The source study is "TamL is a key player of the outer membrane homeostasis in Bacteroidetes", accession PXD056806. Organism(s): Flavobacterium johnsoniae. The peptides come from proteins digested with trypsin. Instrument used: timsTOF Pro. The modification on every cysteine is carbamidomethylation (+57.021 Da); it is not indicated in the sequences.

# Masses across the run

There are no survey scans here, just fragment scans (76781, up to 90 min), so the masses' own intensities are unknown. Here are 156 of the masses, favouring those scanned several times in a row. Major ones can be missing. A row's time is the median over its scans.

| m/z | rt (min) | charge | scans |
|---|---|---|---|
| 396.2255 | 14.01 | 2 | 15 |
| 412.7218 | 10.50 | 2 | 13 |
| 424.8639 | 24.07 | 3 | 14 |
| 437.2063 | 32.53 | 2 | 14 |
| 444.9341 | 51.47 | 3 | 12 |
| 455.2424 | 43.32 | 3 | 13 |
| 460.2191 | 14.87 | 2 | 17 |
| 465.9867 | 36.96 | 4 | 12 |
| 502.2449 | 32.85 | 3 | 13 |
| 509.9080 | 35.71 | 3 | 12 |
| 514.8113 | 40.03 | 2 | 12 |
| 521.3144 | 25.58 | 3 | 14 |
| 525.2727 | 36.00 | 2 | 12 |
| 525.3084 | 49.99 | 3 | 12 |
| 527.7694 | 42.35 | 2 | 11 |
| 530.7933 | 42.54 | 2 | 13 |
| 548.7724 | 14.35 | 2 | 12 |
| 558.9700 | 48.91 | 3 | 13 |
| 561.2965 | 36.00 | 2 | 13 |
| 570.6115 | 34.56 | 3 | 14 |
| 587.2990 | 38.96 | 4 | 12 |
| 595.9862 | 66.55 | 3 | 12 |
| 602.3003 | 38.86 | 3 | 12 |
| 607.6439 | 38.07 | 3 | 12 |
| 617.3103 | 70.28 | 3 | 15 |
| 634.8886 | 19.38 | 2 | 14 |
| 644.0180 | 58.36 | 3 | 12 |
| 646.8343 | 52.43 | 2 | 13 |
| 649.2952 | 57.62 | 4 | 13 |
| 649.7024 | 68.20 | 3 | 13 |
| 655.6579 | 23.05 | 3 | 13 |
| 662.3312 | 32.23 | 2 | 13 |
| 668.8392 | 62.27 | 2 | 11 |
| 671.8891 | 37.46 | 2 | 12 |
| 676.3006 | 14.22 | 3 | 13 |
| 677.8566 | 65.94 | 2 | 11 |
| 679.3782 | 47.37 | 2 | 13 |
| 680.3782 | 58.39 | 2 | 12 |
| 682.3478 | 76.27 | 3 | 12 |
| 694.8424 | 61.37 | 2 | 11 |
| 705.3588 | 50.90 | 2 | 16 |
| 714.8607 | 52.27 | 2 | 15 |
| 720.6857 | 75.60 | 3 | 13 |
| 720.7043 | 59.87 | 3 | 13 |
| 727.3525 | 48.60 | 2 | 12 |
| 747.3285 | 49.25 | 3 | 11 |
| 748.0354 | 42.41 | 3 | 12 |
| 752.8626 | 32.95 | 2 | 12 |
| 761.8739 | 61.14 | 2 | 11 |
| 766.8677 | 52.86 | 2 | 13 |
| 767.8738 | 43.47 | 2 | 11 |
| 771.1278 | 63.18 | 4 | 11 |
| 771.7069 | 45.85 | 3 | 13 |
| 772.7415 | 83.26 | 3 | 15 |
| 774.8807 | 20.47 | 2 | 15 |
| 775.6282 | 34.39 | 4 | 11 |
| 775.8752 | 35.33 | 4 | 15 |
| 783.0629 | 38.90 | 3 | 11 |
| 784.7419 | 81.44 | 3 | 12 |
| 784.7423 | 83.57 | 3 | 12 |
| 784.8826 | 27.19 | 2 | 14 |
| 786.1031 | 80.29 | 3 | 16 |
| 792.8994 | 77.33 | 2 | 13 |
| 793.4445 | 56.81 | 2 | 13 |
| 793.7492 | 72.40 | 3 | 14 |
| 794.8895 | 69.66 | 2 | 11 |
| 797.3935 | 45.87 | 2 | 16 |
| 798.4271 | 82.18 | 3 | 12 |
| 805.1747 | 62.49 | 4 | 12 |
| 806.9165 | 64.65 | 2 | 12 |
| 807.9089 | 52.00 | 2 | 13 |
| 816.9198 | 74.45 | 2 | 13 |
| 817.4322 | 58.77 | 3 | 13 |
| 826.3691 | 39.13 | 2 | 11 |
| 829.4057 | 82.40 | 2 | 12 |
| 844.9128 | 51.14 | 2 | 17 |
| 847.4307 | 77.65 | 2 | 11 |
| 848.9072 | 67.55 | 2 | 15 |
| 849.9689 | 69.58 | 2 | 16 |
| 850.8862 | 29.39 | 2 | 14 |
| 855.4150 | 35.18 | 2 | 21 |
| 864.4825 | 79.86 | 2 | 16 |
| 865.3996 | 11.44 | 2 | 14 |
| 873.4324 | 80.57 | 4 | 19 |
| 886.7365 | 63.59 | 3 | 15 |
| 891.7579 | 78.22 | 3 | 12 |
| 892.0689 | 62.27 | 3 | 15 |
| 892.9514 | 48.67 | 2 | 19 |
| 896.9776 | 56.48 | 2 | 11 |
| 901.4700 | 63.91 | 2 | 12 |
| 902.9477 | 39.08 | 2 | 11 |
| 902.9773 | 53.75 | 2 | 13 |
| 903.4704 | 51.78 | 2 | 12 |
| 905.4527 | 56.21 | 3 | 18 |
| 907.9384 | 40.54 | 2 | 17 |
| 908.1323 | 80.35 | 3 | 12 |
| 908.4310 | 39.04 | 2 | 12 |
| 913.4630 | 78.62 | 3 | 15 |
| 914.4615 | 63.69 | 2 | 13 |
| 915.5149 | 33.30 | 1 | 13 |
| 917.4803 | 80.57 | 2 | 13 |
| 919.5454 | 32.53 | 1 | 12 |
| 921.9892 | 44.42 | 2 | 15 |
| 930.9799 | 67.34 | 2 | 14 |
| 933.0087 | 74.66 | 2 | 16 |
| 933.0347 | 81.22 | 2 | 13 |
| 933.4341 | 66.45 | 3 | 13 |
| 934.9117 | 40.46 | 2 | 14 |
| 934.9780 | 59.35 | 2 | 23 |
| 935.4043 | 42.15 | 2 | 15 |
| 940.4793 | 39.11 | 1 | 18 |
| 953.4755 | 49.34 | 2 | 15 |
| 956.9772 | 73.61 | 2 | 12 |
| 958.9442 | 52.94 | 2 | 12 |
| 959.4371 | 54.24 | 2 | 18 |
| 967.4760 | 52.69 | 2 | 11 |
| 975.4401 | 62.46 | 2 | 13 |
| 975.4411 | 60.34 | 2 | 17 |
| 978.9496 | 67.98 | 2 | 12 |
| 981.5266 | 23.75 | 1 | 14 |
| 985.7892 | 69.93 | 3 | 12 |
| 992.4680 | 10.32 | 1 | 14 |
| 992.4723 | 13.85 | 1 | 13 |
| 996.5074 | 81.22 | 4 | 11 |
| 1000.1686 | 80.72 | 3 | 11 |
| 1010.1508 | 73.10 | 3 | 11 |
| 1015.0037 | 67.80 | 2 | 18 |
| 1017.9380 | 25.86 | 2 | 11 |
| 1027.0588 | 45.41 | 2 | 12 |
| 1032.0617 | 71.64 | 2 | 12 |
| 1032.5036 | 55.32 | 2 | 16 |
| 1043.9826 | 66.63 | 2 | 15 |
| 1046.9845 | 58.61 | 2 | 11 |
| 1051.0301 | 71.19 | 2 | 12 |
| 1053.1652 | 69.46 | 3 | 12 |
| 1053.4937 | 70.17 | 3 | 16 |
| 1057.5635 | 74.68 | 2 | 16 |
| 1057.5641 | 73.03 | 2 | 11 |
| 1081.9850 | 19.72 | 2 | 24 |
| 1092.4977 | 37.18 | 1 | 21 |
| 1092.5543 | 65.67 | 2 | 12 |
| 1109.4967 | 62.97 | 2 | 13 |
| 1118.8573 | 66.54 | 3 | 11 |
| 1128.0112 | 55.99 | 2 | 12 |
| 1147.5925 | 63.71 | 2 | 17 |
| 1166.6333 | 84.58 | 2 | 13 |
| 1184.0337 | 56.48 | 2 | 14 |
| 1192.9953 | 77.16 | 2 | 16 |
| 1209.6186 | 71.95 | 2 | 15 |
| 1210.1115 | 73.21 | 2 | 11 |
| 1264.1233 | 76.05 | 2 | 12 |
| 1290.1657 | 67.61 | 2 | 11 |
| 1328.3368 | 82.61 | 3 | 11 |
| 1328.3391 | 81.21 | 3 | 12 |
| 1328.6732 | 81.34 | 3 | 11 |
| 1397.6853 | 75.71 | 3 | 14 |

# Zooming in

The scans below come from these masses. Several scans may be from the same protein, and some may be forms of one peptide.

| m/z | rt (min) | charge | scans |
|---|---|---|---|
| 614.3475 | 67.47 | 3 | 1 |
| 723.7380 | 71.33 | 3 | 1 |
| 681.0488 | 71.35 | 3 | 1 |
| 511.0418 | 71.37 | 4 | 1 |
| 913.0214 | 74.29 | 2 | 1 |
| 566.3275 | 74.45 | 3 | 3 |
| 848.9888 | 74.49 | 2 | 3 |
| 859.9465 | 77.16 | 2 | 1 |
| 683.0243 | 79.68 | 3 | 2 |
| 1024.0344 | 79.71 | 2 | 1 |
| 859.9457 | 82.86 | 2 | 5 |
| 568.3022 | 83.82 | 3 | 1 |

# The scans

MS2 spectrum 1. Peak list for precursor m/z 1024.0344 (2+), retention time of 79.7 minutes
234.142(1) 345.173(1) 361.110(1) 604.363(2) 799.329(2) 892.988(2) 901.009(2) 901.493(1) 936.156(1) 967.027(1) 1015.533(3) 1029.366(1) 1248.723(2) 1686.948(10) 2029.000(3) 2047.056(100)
Candidate: DMNPNNIITLMSVLKESK - 90%
From: Hypothetical lipoprotein (Fjoh_0097, A5FNT5)
Fragment assignments:
234.142  y(2)
345.173  y(3)-H2O
604.363  y(5)
799.329  b(7)
901.009  y(16)²⁺
1015.533  precursor-NH3²⁺
1248.723  y(11)
1686.948  y(15)
2047.056  precursor

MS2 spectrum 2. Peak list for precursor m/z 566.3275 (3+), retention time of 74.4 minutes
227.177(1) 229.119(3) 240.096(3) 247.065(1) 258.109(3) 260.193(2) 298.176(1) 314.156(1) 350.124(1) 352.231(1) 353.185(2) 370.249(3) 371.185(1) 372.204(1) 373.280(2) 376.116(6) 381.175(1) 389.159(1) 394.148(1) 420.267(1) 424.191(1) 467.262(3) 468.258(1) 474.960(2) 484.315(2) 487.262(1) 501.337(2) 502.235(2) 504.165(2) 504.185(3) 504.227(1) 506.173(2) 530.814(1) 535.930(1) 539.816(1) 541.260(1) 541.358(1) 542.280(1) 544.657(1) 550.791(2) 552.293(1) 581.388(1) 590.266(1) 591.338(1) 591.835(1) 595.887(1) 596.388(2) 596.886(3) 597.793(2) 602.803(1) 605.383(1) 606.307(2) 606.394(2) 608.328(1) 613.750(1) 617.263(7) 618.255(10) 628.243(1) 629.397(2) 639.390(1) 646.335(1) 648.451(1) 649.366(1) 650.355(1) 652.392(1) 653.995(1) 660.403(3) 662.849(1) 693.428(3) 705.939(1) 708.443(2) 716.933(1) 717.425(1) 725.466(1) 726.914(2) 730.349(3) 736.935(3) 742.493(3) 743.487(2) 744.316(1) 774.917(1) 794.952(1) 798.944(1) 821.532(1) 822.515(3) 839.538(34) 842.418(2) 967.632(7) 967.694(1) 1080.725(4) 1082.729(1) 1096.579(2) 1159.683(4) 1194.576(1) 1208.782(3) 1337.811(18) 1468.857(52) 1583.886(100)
Candidate: IDMEQLKPLQQLIK - 99%
From: Hypothetical lipoprotein (Fjoh_0097, A5FNT5)
Fragment assignments:
227.177  internal LI
229.119  b(2)
240.096  internal EQ-H2O
258.109  internal EQ
260.193  y(2)
373.280  y(3)
376.116  internal DME
420.267  y(7)²⁺
467.262  internal PLQQ
484.315  y(8)²⁺
501.337  y(4)
502.235  internal MEQL
596.388  y(10)-NH3²⁺
596.886  y(10)-NH3²⁺ isotope
617.263  b(5)
629.397  y(5)
660.403  y(11)-H2O²⁺
662.849  b(11)²⁺
693.428  internal PLQQLI
725.466  y(6)-NH3
730.349  b(6)
742.493  y(6)
822.515  y(7)-NH3
839.538  y(7)
967.632  y(8)
1080.725  y(9)
1208.782  y(10)
1337.811  y(11)
1468.857  y(12)
1583.886  y(13)

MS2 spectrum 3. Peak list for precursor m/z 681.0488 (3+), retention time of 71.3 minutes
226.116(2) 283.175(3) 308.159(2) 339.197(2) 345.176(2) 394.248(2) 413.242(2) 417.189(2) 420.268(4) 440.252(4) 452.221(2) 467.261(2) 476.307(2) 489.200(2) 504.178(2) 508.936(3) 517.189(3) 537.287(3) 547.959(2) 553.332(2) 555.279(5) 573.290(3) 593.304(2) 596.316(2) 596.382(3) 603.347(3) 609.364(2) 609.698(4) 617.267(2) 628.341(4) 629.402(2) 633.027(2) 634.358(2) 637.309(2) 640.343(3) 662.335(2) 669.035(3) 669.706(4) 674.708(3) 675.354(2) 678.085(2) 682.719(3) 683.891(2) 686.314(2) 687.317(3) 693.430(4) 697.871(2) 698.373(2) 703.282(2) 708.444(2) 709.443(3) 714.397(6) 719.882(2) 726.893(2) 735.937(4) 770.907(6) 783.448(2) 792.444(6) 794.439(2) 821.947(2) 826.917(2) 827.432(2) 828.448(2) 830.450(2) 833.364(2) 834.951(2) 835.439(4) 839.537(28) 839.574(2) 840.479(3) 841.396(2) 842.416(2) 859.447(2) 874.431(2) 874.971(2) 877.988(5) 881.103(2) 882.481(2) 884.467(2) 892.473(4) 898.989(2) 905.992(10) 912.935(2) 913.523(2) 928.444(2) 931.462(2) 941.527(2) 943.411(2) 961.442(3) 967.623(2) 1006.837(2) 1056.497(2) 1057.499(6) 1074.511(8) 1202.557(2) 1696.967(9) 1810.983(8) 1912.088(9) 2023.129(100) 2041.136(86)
Against scan 2, the neutral mass is about 344.16 Da heavier. Recurring here: scan 2's y(5), y(7), y(7)²⁺ and y(8). Shifted by that mass: scan 2's b(2) to 573.290 (b(5) here), b(5) to 961.442 (b(8) here), b(6) to 1074.511 (b(9) here).
Candidate: ESKIDMEQLKPLQQLIK - 99%
From: Hypothetical lipoprotein (Fjoh_0097, A5FNT5)
Fragment assignments:
345.176  b(3)
417.189  b(7)²⁺
420.268  y(7)²⁺
440.252  b(4)-H2O
467.261  internal PLQQ
489.200  internal IDME
504.178  internal DMEQ
555.279  b(5)-H2O
573.290  b(5)
593.304  b(10)-NH3²⁺
596.382  y(10)-NH3²⁺
629.402  y(5)
686.314  b(6)-H2O
693.430  internal PLQQLI
697.871  b(12)-H2O²⁺
698.373  b(12)-NH3²⁺
770.907  b(13)²⁺
783.448  y(13)-H2O²⁺
792.444  y(13)²⁺
833.364  b(7)
834.951  b(14)²⁺
839.537  y(7)
840.479  y(14)-NH3²⁺
882.481  b(15)-H2O²⁺
943.411  b(8)-H2O
961.442  b(8)
967.623  y(8)
1056.497  b(9)-H2O
1057.499  b(9)-NH3
1074.511  b(9)
1696.967  y(14)
1912.088  y(16)
2041.136  precursor

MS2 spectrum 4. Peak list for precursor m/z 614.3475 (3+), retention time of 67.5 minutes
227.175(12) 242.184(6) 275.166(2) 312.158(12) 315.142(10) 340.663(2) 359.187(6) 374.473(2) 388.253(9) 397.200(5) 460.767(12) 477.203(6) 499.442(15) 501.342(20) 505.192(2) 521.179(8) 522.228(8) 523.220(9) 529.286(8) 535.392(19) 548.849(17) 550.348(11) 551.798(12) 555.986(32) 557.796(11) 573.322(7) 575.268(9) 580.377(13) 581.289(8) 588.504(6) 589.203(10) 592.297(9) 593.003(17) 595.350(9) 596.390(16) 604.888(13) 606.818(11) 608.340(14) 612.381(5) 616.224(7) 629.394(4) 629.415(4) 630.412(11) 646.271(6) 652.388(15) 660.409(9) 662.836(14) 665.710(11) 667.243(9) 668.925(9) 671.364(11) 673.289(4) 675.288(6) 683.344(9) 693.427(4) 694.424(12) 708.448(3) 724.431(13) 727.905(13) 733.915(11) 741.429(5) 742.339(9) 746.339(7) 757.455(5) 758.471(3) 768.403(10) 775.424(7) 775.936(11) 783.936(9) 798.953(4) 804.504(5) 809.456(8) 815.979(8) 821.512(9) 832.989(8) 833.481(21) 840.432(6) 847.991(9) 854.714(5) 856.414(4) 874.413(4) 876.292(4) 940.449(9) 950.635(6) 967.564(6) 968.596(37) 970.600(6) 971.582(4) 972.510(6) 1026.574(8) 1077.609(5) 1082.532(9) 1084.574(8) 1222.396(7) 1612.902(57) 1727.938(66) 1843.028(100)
Candidate: IDM(ox)EQLKPLQQLIKQ - 99%
From: Hypothetical lipoprotein (Fjoh_0097, A5FNT5)
Fragment assignments:
275.166  y(2)
388.253  y(3)
477.203  a(4)
501.342  y(4)
505.192  b(4)
604.888  y(10)²⁺
606.818  b(10)²⁺
608.340  precursor-H2O³⁺
612.381  y(5)-NH3
616.224  b(5)-NH3
629.394  y(5)
660.409  y(11)-NH3²⁺
668.925  y(11)²⁺
693.427  internal PLQQLI
724.431  y(12)-H2O²⁺
746.339  b(6)
757.455  y(6)
775.424  b(13)-NH3²⁺
783.936  b(13)²⁺
847.991  b(14)²⁺
856.414  b(7)-H2O
1084.574  b(9)
1612.902  y(13)
1727.938  y(14)

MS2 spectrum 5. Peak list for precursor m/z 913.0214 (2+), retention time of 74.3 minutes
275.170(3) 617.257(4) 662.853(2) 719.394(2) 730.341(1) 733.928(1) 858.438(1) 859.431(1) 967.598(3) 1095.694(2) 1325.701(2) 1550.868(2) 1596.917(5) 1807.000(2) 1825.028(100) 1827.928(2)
Relative to scan 4, the neutral mass is about 15.99 Da lighter. Recurring here: scan 4's y(2). Moved by the same mass: that scan's b(6) to 730.341, y(13) to 1596.917.
Candidate: IDMEQLKPLQQLIKQ - 99%
From: Hypothetical lipoprotein (Fjoh_0097, A5FNT5)
Fragment assignments:
275.170  y(2)
617.257  b(5)
662.853  b(11)²⁺
719.394  b(12)²⁺
730.341  b(6)
858.438  b(7)
967.598  y(8)
1095.694  y(9)
1550.868  b(13)
1596.917  y(13)
1825.028  precursor

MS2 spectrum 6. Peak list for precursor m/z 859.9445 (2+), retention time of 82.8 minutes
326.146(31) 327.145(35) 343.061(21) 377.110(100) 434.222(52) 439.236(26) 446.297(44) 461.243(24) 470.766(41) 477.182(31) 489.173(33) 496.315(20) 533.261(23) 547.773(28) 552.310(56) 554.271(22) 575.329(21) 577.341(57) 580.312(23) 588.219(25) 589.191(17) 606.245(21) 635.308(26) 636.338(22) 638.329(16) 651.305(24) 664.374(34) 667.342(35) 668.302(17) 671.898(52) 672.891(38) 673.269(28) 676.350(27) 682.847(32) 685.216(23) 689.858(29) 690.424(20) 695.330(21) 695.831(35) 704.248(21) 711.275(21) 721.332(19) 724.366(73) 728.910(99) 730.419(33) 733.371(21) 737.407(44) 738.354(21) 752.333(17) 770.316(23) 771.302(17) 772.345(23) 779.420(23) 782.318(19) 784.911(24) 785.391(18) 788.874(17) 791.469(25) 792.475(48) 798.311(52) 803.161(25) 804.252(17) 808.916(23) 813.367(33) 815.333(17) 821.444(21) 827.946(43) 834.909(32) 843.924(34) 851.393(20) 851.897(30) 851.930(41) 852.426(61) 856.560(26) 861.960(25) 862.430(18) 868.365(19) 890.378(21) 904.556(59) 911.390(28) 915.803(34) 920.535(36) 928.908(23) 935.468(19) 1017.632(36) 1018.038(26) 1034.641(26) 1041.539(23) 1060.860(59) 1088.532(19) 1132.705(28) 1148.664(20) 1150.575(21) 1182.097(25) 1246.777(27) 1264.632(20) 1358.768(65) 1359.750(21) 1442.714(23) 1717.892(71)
Candidate: DM(ox)NPNNIITLMSVLK - 99%
From: Hypothetical lipoprotein (Fjoh_0097, A5FNT5)
Fragment assignments:
326.146  internal NPN
377.110  b(3)
446.297  y(4)
552.310  internal PNNII
577.341  y(5)
588.219  b(5)
671.898  y(12)²⁺
685.216  b(6)-NH3
690.424  y(6)
728.910  y(13)²⁺
791.469  y(7)
798.311  b(7)-NH3
815.333  b(7)
827.946  precursor-CH4SO²⁺
904.556  y(8)
911.390  b(8)-NH3
1017.632  y(9)

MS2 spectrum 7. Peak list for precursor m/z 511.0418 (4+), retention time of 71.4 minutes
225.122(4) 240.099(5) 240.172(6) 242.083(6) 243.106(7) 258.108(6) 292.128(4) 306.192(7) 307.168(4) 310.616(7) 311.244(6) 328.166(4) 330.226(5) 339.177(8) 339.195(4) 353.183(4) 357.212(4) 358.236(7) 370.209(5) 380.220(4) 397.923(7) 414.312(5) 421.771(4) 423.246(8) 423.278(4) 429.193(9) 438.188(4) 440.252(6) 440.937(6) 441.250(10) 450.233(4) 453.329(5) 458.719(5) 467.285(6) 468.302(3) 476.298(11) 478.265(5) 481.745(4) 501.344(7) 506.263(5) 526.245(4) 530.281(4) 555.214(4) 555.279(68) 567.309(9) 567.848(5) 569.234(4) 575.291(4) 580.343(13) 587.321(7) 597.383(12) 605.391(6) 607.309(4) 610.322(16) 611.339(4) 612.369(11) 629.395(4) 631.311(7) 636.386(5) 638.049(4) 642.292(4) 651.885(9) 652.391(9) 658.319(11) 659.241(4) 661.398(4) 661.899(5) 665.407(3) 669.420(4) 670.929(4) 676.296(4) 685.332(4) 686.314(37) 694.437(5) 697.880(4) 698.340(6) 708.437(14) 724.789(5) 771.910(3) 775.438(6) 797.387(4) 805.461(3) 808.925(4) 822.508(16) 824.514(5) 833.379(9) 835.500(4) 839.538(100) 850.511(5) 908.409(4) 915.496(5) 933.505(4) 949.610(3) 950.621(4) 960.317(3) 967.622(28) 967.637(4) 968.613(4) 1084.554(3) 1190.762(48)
Same neutral mass as scan 3, in a different charge state and at about the same time. Recurring here: that scan's b(7), y(5), y(7) and y(8).
Candidate: ESKIDMEQLKPLQQLIK - 90%
From: Hypothetical lipoprotein (Fjoh_0097, A5FNT5)
Fragment assignments:
370.209  internal LQQ
440.252  b(4)-H2O
501.344  y(4)
555.279  b(5)-H2O
612.369  y(5)-NH3
629.395  y(5)
638.049  y(16)³⁺
669.420  y(11)²⁺
686.314  b(6)-H2O
697.880  b(12)-H2O²⁺
822.508  y(7)-NH3
833.379  b(7)
839.538  y(7)
950.621  y(8)-NH3
967.637  y(8)

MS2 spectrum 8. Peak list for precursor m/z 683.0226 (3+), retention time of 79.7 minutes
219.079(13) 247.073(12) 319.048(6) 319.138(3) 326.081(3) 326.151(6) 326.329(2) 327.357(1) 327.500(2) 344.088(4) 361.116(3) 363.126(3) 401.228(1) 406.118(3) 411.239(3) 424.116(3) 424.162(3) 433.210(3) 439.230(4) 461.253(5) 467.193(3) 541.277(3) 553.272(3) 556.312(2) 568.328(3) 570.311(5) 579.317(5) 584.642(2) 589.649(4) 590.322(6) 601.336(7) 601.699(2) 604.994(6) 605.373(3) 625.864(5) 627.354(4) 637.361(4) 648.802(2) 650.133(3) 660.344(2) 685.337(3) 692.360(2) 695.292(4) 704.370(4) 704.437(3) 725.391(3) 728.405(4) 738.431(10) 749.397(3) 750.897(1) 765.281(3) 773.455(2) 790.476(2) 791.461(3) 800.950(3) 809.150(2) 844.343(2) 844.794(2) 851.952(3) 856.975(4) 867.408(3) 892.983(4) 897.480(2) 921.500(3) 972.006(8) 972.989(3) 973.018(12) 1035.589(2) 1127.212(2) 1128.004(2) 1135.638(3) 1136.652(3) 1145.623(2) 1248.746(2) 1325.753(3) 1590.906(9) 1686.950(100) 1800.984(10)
Candidate: DMNPNNIITLMSVLKESK - 90%
From: Hypothetical lipoprotein (Fjoh_0097, A5FNT5)
Fragment assignments:
219.079  a(2)
247.073  b(2)
344.088  b(3)-NH3
361.116  b(3)
433.210  internal TLMS
439.230  internal PNNI
461.253  y(8)²⁺
568.328  y(10)²⁺
738.431  y(13)²⁺
773.455  y(7)-NH3
790.476  y(7)
921.500  y(8)
1135.638  y(10)
1248.746  y(11)
1686.950  y(15)
1800.984  y(16)

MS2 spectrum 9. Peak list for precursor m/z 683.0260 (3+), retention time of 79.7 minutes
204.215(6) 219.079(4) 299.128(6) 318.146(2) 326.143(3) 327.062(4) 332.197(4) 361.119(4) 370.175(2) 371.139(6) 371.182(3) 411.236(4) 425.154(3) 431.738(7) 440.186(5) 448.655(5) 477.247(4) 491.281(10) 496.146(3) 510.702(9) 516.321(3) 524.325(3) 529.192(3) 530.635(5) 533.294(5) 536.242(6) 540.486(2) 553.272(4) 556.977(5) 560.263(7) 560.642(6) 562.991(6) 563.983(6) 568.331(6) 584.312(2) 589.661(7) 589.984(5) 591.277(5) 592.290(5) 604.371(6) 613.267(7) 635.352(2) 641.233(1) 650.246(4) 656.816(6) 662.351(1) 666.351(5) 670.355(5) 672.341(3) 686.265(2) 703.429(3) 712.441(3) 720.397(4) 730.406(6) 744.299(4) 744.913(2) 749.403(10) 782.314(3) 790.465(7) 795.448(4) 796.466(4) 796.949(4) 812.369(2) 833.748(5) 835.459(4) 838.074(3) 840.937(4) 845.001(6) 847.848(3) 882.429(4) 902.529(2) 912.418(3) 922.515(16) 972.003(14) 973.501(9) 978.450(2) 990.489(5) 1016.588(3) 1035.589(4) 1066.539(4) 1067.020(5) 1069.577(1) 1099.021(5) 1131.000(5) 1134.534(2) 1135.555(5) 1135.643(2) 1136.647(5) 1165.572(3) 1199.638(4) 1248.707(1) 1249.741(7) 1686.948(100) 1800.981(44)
The same neutral mass as scan 1, at another charge and at about the same time. Recurring here: that scan's y(5), y(11) and y(15).
Candidate: DMNPNNIITLMSVLKESK - 99%
From: Hypothetical lipoprotein (Fjoh_0097, A5FNT5)
Fragment assignments:
219.079  a(2)
318.146  internal MSV
326.143  internal NPN
361.119  b(3)
440.186  internal NPNN
491.281  y(4)
568.331  y(10)²⁺
604.371  y(5)
686.265  b(6)
703.429  y(6)
782.314  b(7)-NH3
790.465  y(7)
795.448  y(14)²⁺
835.459  y(15)-NH3²⁺
912.418  b(8)
1016.588  y(9)-H2O
1135.643  y(10)
1248.707  y(11)
1686.948  y(15)
1800.981  y(16)

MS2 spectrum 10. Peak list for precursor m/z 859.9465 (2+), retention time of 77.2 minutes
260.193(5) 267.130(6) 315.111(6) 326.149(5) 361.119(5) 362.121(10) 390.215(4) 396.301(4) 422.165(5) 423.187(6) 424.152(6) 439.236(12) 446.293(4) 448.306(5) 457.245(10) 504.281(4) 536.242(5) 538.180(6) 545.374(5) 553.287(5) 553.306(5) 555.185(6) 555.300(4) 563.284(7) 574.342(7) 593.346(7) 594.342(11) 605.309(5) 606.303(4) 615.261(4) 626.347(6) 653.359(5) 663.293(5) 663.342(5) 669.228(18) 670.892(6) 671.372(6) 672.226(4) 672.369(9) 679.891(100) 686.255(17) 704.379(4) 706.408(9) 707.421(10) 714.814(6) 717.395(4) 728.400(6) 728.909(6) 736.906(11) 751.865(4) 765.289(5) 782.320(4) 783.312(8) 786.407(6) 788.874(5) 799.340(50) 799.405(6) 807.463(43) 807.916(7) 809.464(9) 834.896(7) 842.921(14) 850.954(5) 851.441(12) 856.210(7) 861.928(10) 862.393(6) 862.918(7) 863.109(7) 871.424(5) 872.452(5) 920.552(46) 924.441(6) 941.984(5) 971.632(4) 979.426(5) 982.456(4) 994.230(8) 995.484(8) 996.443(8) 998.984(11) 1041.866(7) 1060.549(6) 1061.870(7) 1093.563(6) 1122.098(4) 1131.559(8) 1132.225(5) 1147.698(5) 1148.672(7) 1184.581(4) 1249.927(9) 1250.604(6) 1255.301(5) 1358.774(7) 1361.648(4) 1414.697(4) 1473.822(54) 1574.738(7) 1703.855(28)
Against scan 8, the neutral mass is about 328.17 Da lighter. Recurring here: scan 8's b(3). Moved by the same mass, divided by the ion's charge: scan 8's y(10) to 807.463 (y(7) here), y(13)²⁺ to 574.342 (y(10)²⁺ here), y(15) to 1358.774 (y(12) here).
Candidate: DMNPNNIITLM(ox)SVLK - 99%
From: Hypothetical lipoprotein (Fjoh_0097, A5FNT5)
Fragment assignments:
260.193  y(2)
361.119  b(3)
446.293  y(4)
555.185  b(5)-NH3
574.342  y(10)²⁺
653.359  internal PNNIIT
669.228  b(6)-NH3
670.892  y(12)-H2O²⁺
671.372  y(12)-NH3²⁺
679.891  y(12)²⁺
686.255  b(6)
706.408  y(6)
728.400  y(13)-NH3²⁺
736.906  y(13)²⁺
782.320  b(7)-NH3
799.340  b(7)
807.463  y(7)
850.954  precursor-H2O²⁺
851.441  precursor-NH3²⁺
920.552  y(8)
996.443  b(9)-NH3
1147.698  y(10)
1358.774  y(12)

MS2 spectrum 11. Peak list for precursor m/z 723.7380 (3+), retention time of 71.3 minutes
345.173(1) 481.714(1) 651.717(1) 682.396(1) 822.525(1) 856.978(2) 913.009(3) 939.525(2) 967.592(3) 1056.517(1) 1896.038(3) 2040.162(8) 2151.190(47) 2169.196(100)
Against scan 3, the neutral mass is about 128.07 Da heavier. The peaks in common include that scan's b(3). Moved by the same mass: that scan's y(7) to 967.592 (y(8) here), y(16) to 2040.162 (y(17) here).
Candidate: ESKIDMEQLKPLQQLIKQ - 60%
From: Hypothetical lipoprotein (Fjoh_0097, A5FNT5), if the peptide is right
Fragment assignments:
345.173  b(3)
913.009  y(15)²⁺
967.592  y(8)
1056.517  b(9)-H2O
2040.162  y(17)
2169.196  precursor

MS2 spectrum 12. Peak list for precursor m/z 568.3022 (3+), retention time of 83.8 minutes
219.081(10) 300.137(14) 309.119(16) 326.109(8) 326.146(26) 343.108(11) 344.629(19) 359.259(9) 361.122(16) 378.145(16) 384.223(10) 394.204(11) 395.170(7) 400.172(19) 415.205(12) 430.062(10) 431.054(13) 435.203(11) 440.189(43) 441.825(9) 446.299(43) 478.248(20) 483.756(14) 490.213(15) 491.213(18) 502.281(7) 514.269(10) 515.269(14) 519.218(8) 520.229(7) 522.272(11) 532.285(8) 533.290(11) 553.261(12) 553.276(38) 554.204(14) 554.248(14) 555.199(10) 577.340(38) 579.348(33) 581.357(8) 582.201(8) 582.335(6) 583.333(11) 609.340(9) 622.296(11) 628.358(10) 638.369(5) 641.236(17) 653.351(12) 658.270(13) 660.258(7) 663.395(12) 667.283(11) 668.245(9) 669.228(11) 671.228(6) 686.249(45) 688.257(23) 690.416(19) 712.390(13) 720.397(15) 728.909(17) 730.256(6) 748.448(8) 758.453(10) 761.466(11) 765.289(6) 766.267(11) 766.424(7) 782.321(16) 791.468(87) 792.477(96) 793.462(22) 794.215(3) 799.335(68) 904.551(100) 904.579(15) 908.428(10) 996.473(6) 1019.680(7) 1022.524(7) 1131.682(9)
Relative to scan 6, this peptide measures about 15.99 Da lighter. Recurring here: scan 6's y(4), y(5), y(6), y(7), y(8) and y(13)²⁺. Moved by the same mass: scan 6's b(3) to 361.122, b(7) to 799.335.
Candidate: DMNPNNIITLMSVLK - 99%
From: Hypothetical lipoprotein (Fjoh_0097, A5FNT5)
Fragment assignments:
219.081  a(2)
326.146  internal NPN
343.108  b(3)-H2O
359.259  y(3)
361.122  b(3)
440.189  internal NPNN
446.299  y(4)
554.204  b(5)-H2O
577.340  y(5)
668.245  b(6)-H2O
669.228  b(6)-NH3
686.249  b(6)
690.416  y(6)
720.397  y(13)-NH3²⁺
728.909  y(13)²⁺
782.321  b(7)-NH3
791.468  y(7)
799.335  b(7)
904.551  y(8)
1131.682  y(10)

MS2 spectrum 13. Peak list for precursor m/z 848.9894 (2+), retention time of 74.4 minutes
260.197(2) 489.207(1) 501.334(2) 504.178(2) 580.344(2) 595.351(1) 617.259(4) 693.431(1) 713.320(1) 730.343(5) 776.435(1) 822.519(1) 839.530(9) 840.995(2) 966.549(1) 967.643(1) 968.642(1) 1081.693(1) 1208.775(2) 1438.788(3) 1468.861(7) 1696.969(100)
Same neutral mass as scan 2, at another charge and at about the same time. Recurring here: scan 2's b(5), b(6), y(2), y(4), y(7), y(8), y(10) and y(12).
Candidate: IDMEQLKPLQQLIK - 99%
From: Hypothetical lipoprotein (Fjoh_0097, A5FNT5)
Fragment assignments:
260.197  y(2)
489.207  b(4)
501.334  y(4)
504.178  internal DMEQ
580.344  internal PLQQL
617.259  b(5)
693.431  internal PLQQLI
713.320  b(6)-NH3
730.343  b(6)
822.519  y(7)-NH3
839.530  y(7)
967.643  y(8)
968.642  y(8) isotope
1208.775  y(10)
1468.861  y(12)
1696.969  precursor

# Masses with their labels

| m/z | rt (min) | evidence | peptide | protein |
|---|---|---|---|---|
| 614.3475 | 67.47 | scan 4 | IDM(ox)EQLKPLQQLIKQ | Hypothetical lipoprotein (A5FNT5) |
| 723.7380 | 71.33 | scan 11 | ESKIDMEQLKPLQQLIKQ (uncertain) | Hypothetical lipoprotein (A5FNT5), if the peptide is right |
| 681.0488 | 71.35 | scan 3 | ESKIDMEQLKPLQQLIK | Hypothetical lipoprotein (A5FNT5) |
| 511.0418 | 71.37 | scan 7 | ESKIDMEQLKPLQQLIK | Hypothetical lipoprotein (A5FNT5) |
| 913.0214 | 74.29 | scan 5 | IDMEQLKPLQQLIKQ | Hypothetical lipoprotein (A5FNT5) |
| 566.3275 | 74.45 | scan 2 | IDMEQLKPLQQLIK | Hypothetical lipoprotein (A5FNT5) |
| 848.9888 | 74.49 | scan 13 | IDMEQLKPLQQLIK | Hypothetical lipoprotein (A5FNT5) |
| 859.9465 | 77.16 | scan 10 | DMNPNNIITLM(ox)SVLK | Hypothetical lipoprotein (A5FNT5) |
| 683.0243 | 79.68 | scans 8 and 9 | DMNPNNIITLMSVLKESK | Hypothetical lipoprotein (A5FNT5) |
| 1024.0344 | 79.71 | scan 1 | DMNPNNIITLMSVLKESK | Hypothetical lipoprotein (A5FNT5) |
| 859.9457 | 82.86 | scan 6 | DM(ox)NPNNIITLMSVLK | Hypothetical lipoprotein (A5FNT5) |
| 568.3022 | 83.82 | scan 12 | DMNPNNIITLMSVLK | Hypothetical lipoprotein (A5FNT5) |

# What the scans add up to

- Scans 1, 2, 3, 4, 5, 6, 7, 8, 9, 10, 12 and 13: 5 peptides of Hypothetical lipoprotein (Fjoh_0097, A5FNT5). These scans cover residues 147-179 of its 179 residues. Scan 11 may belong here too.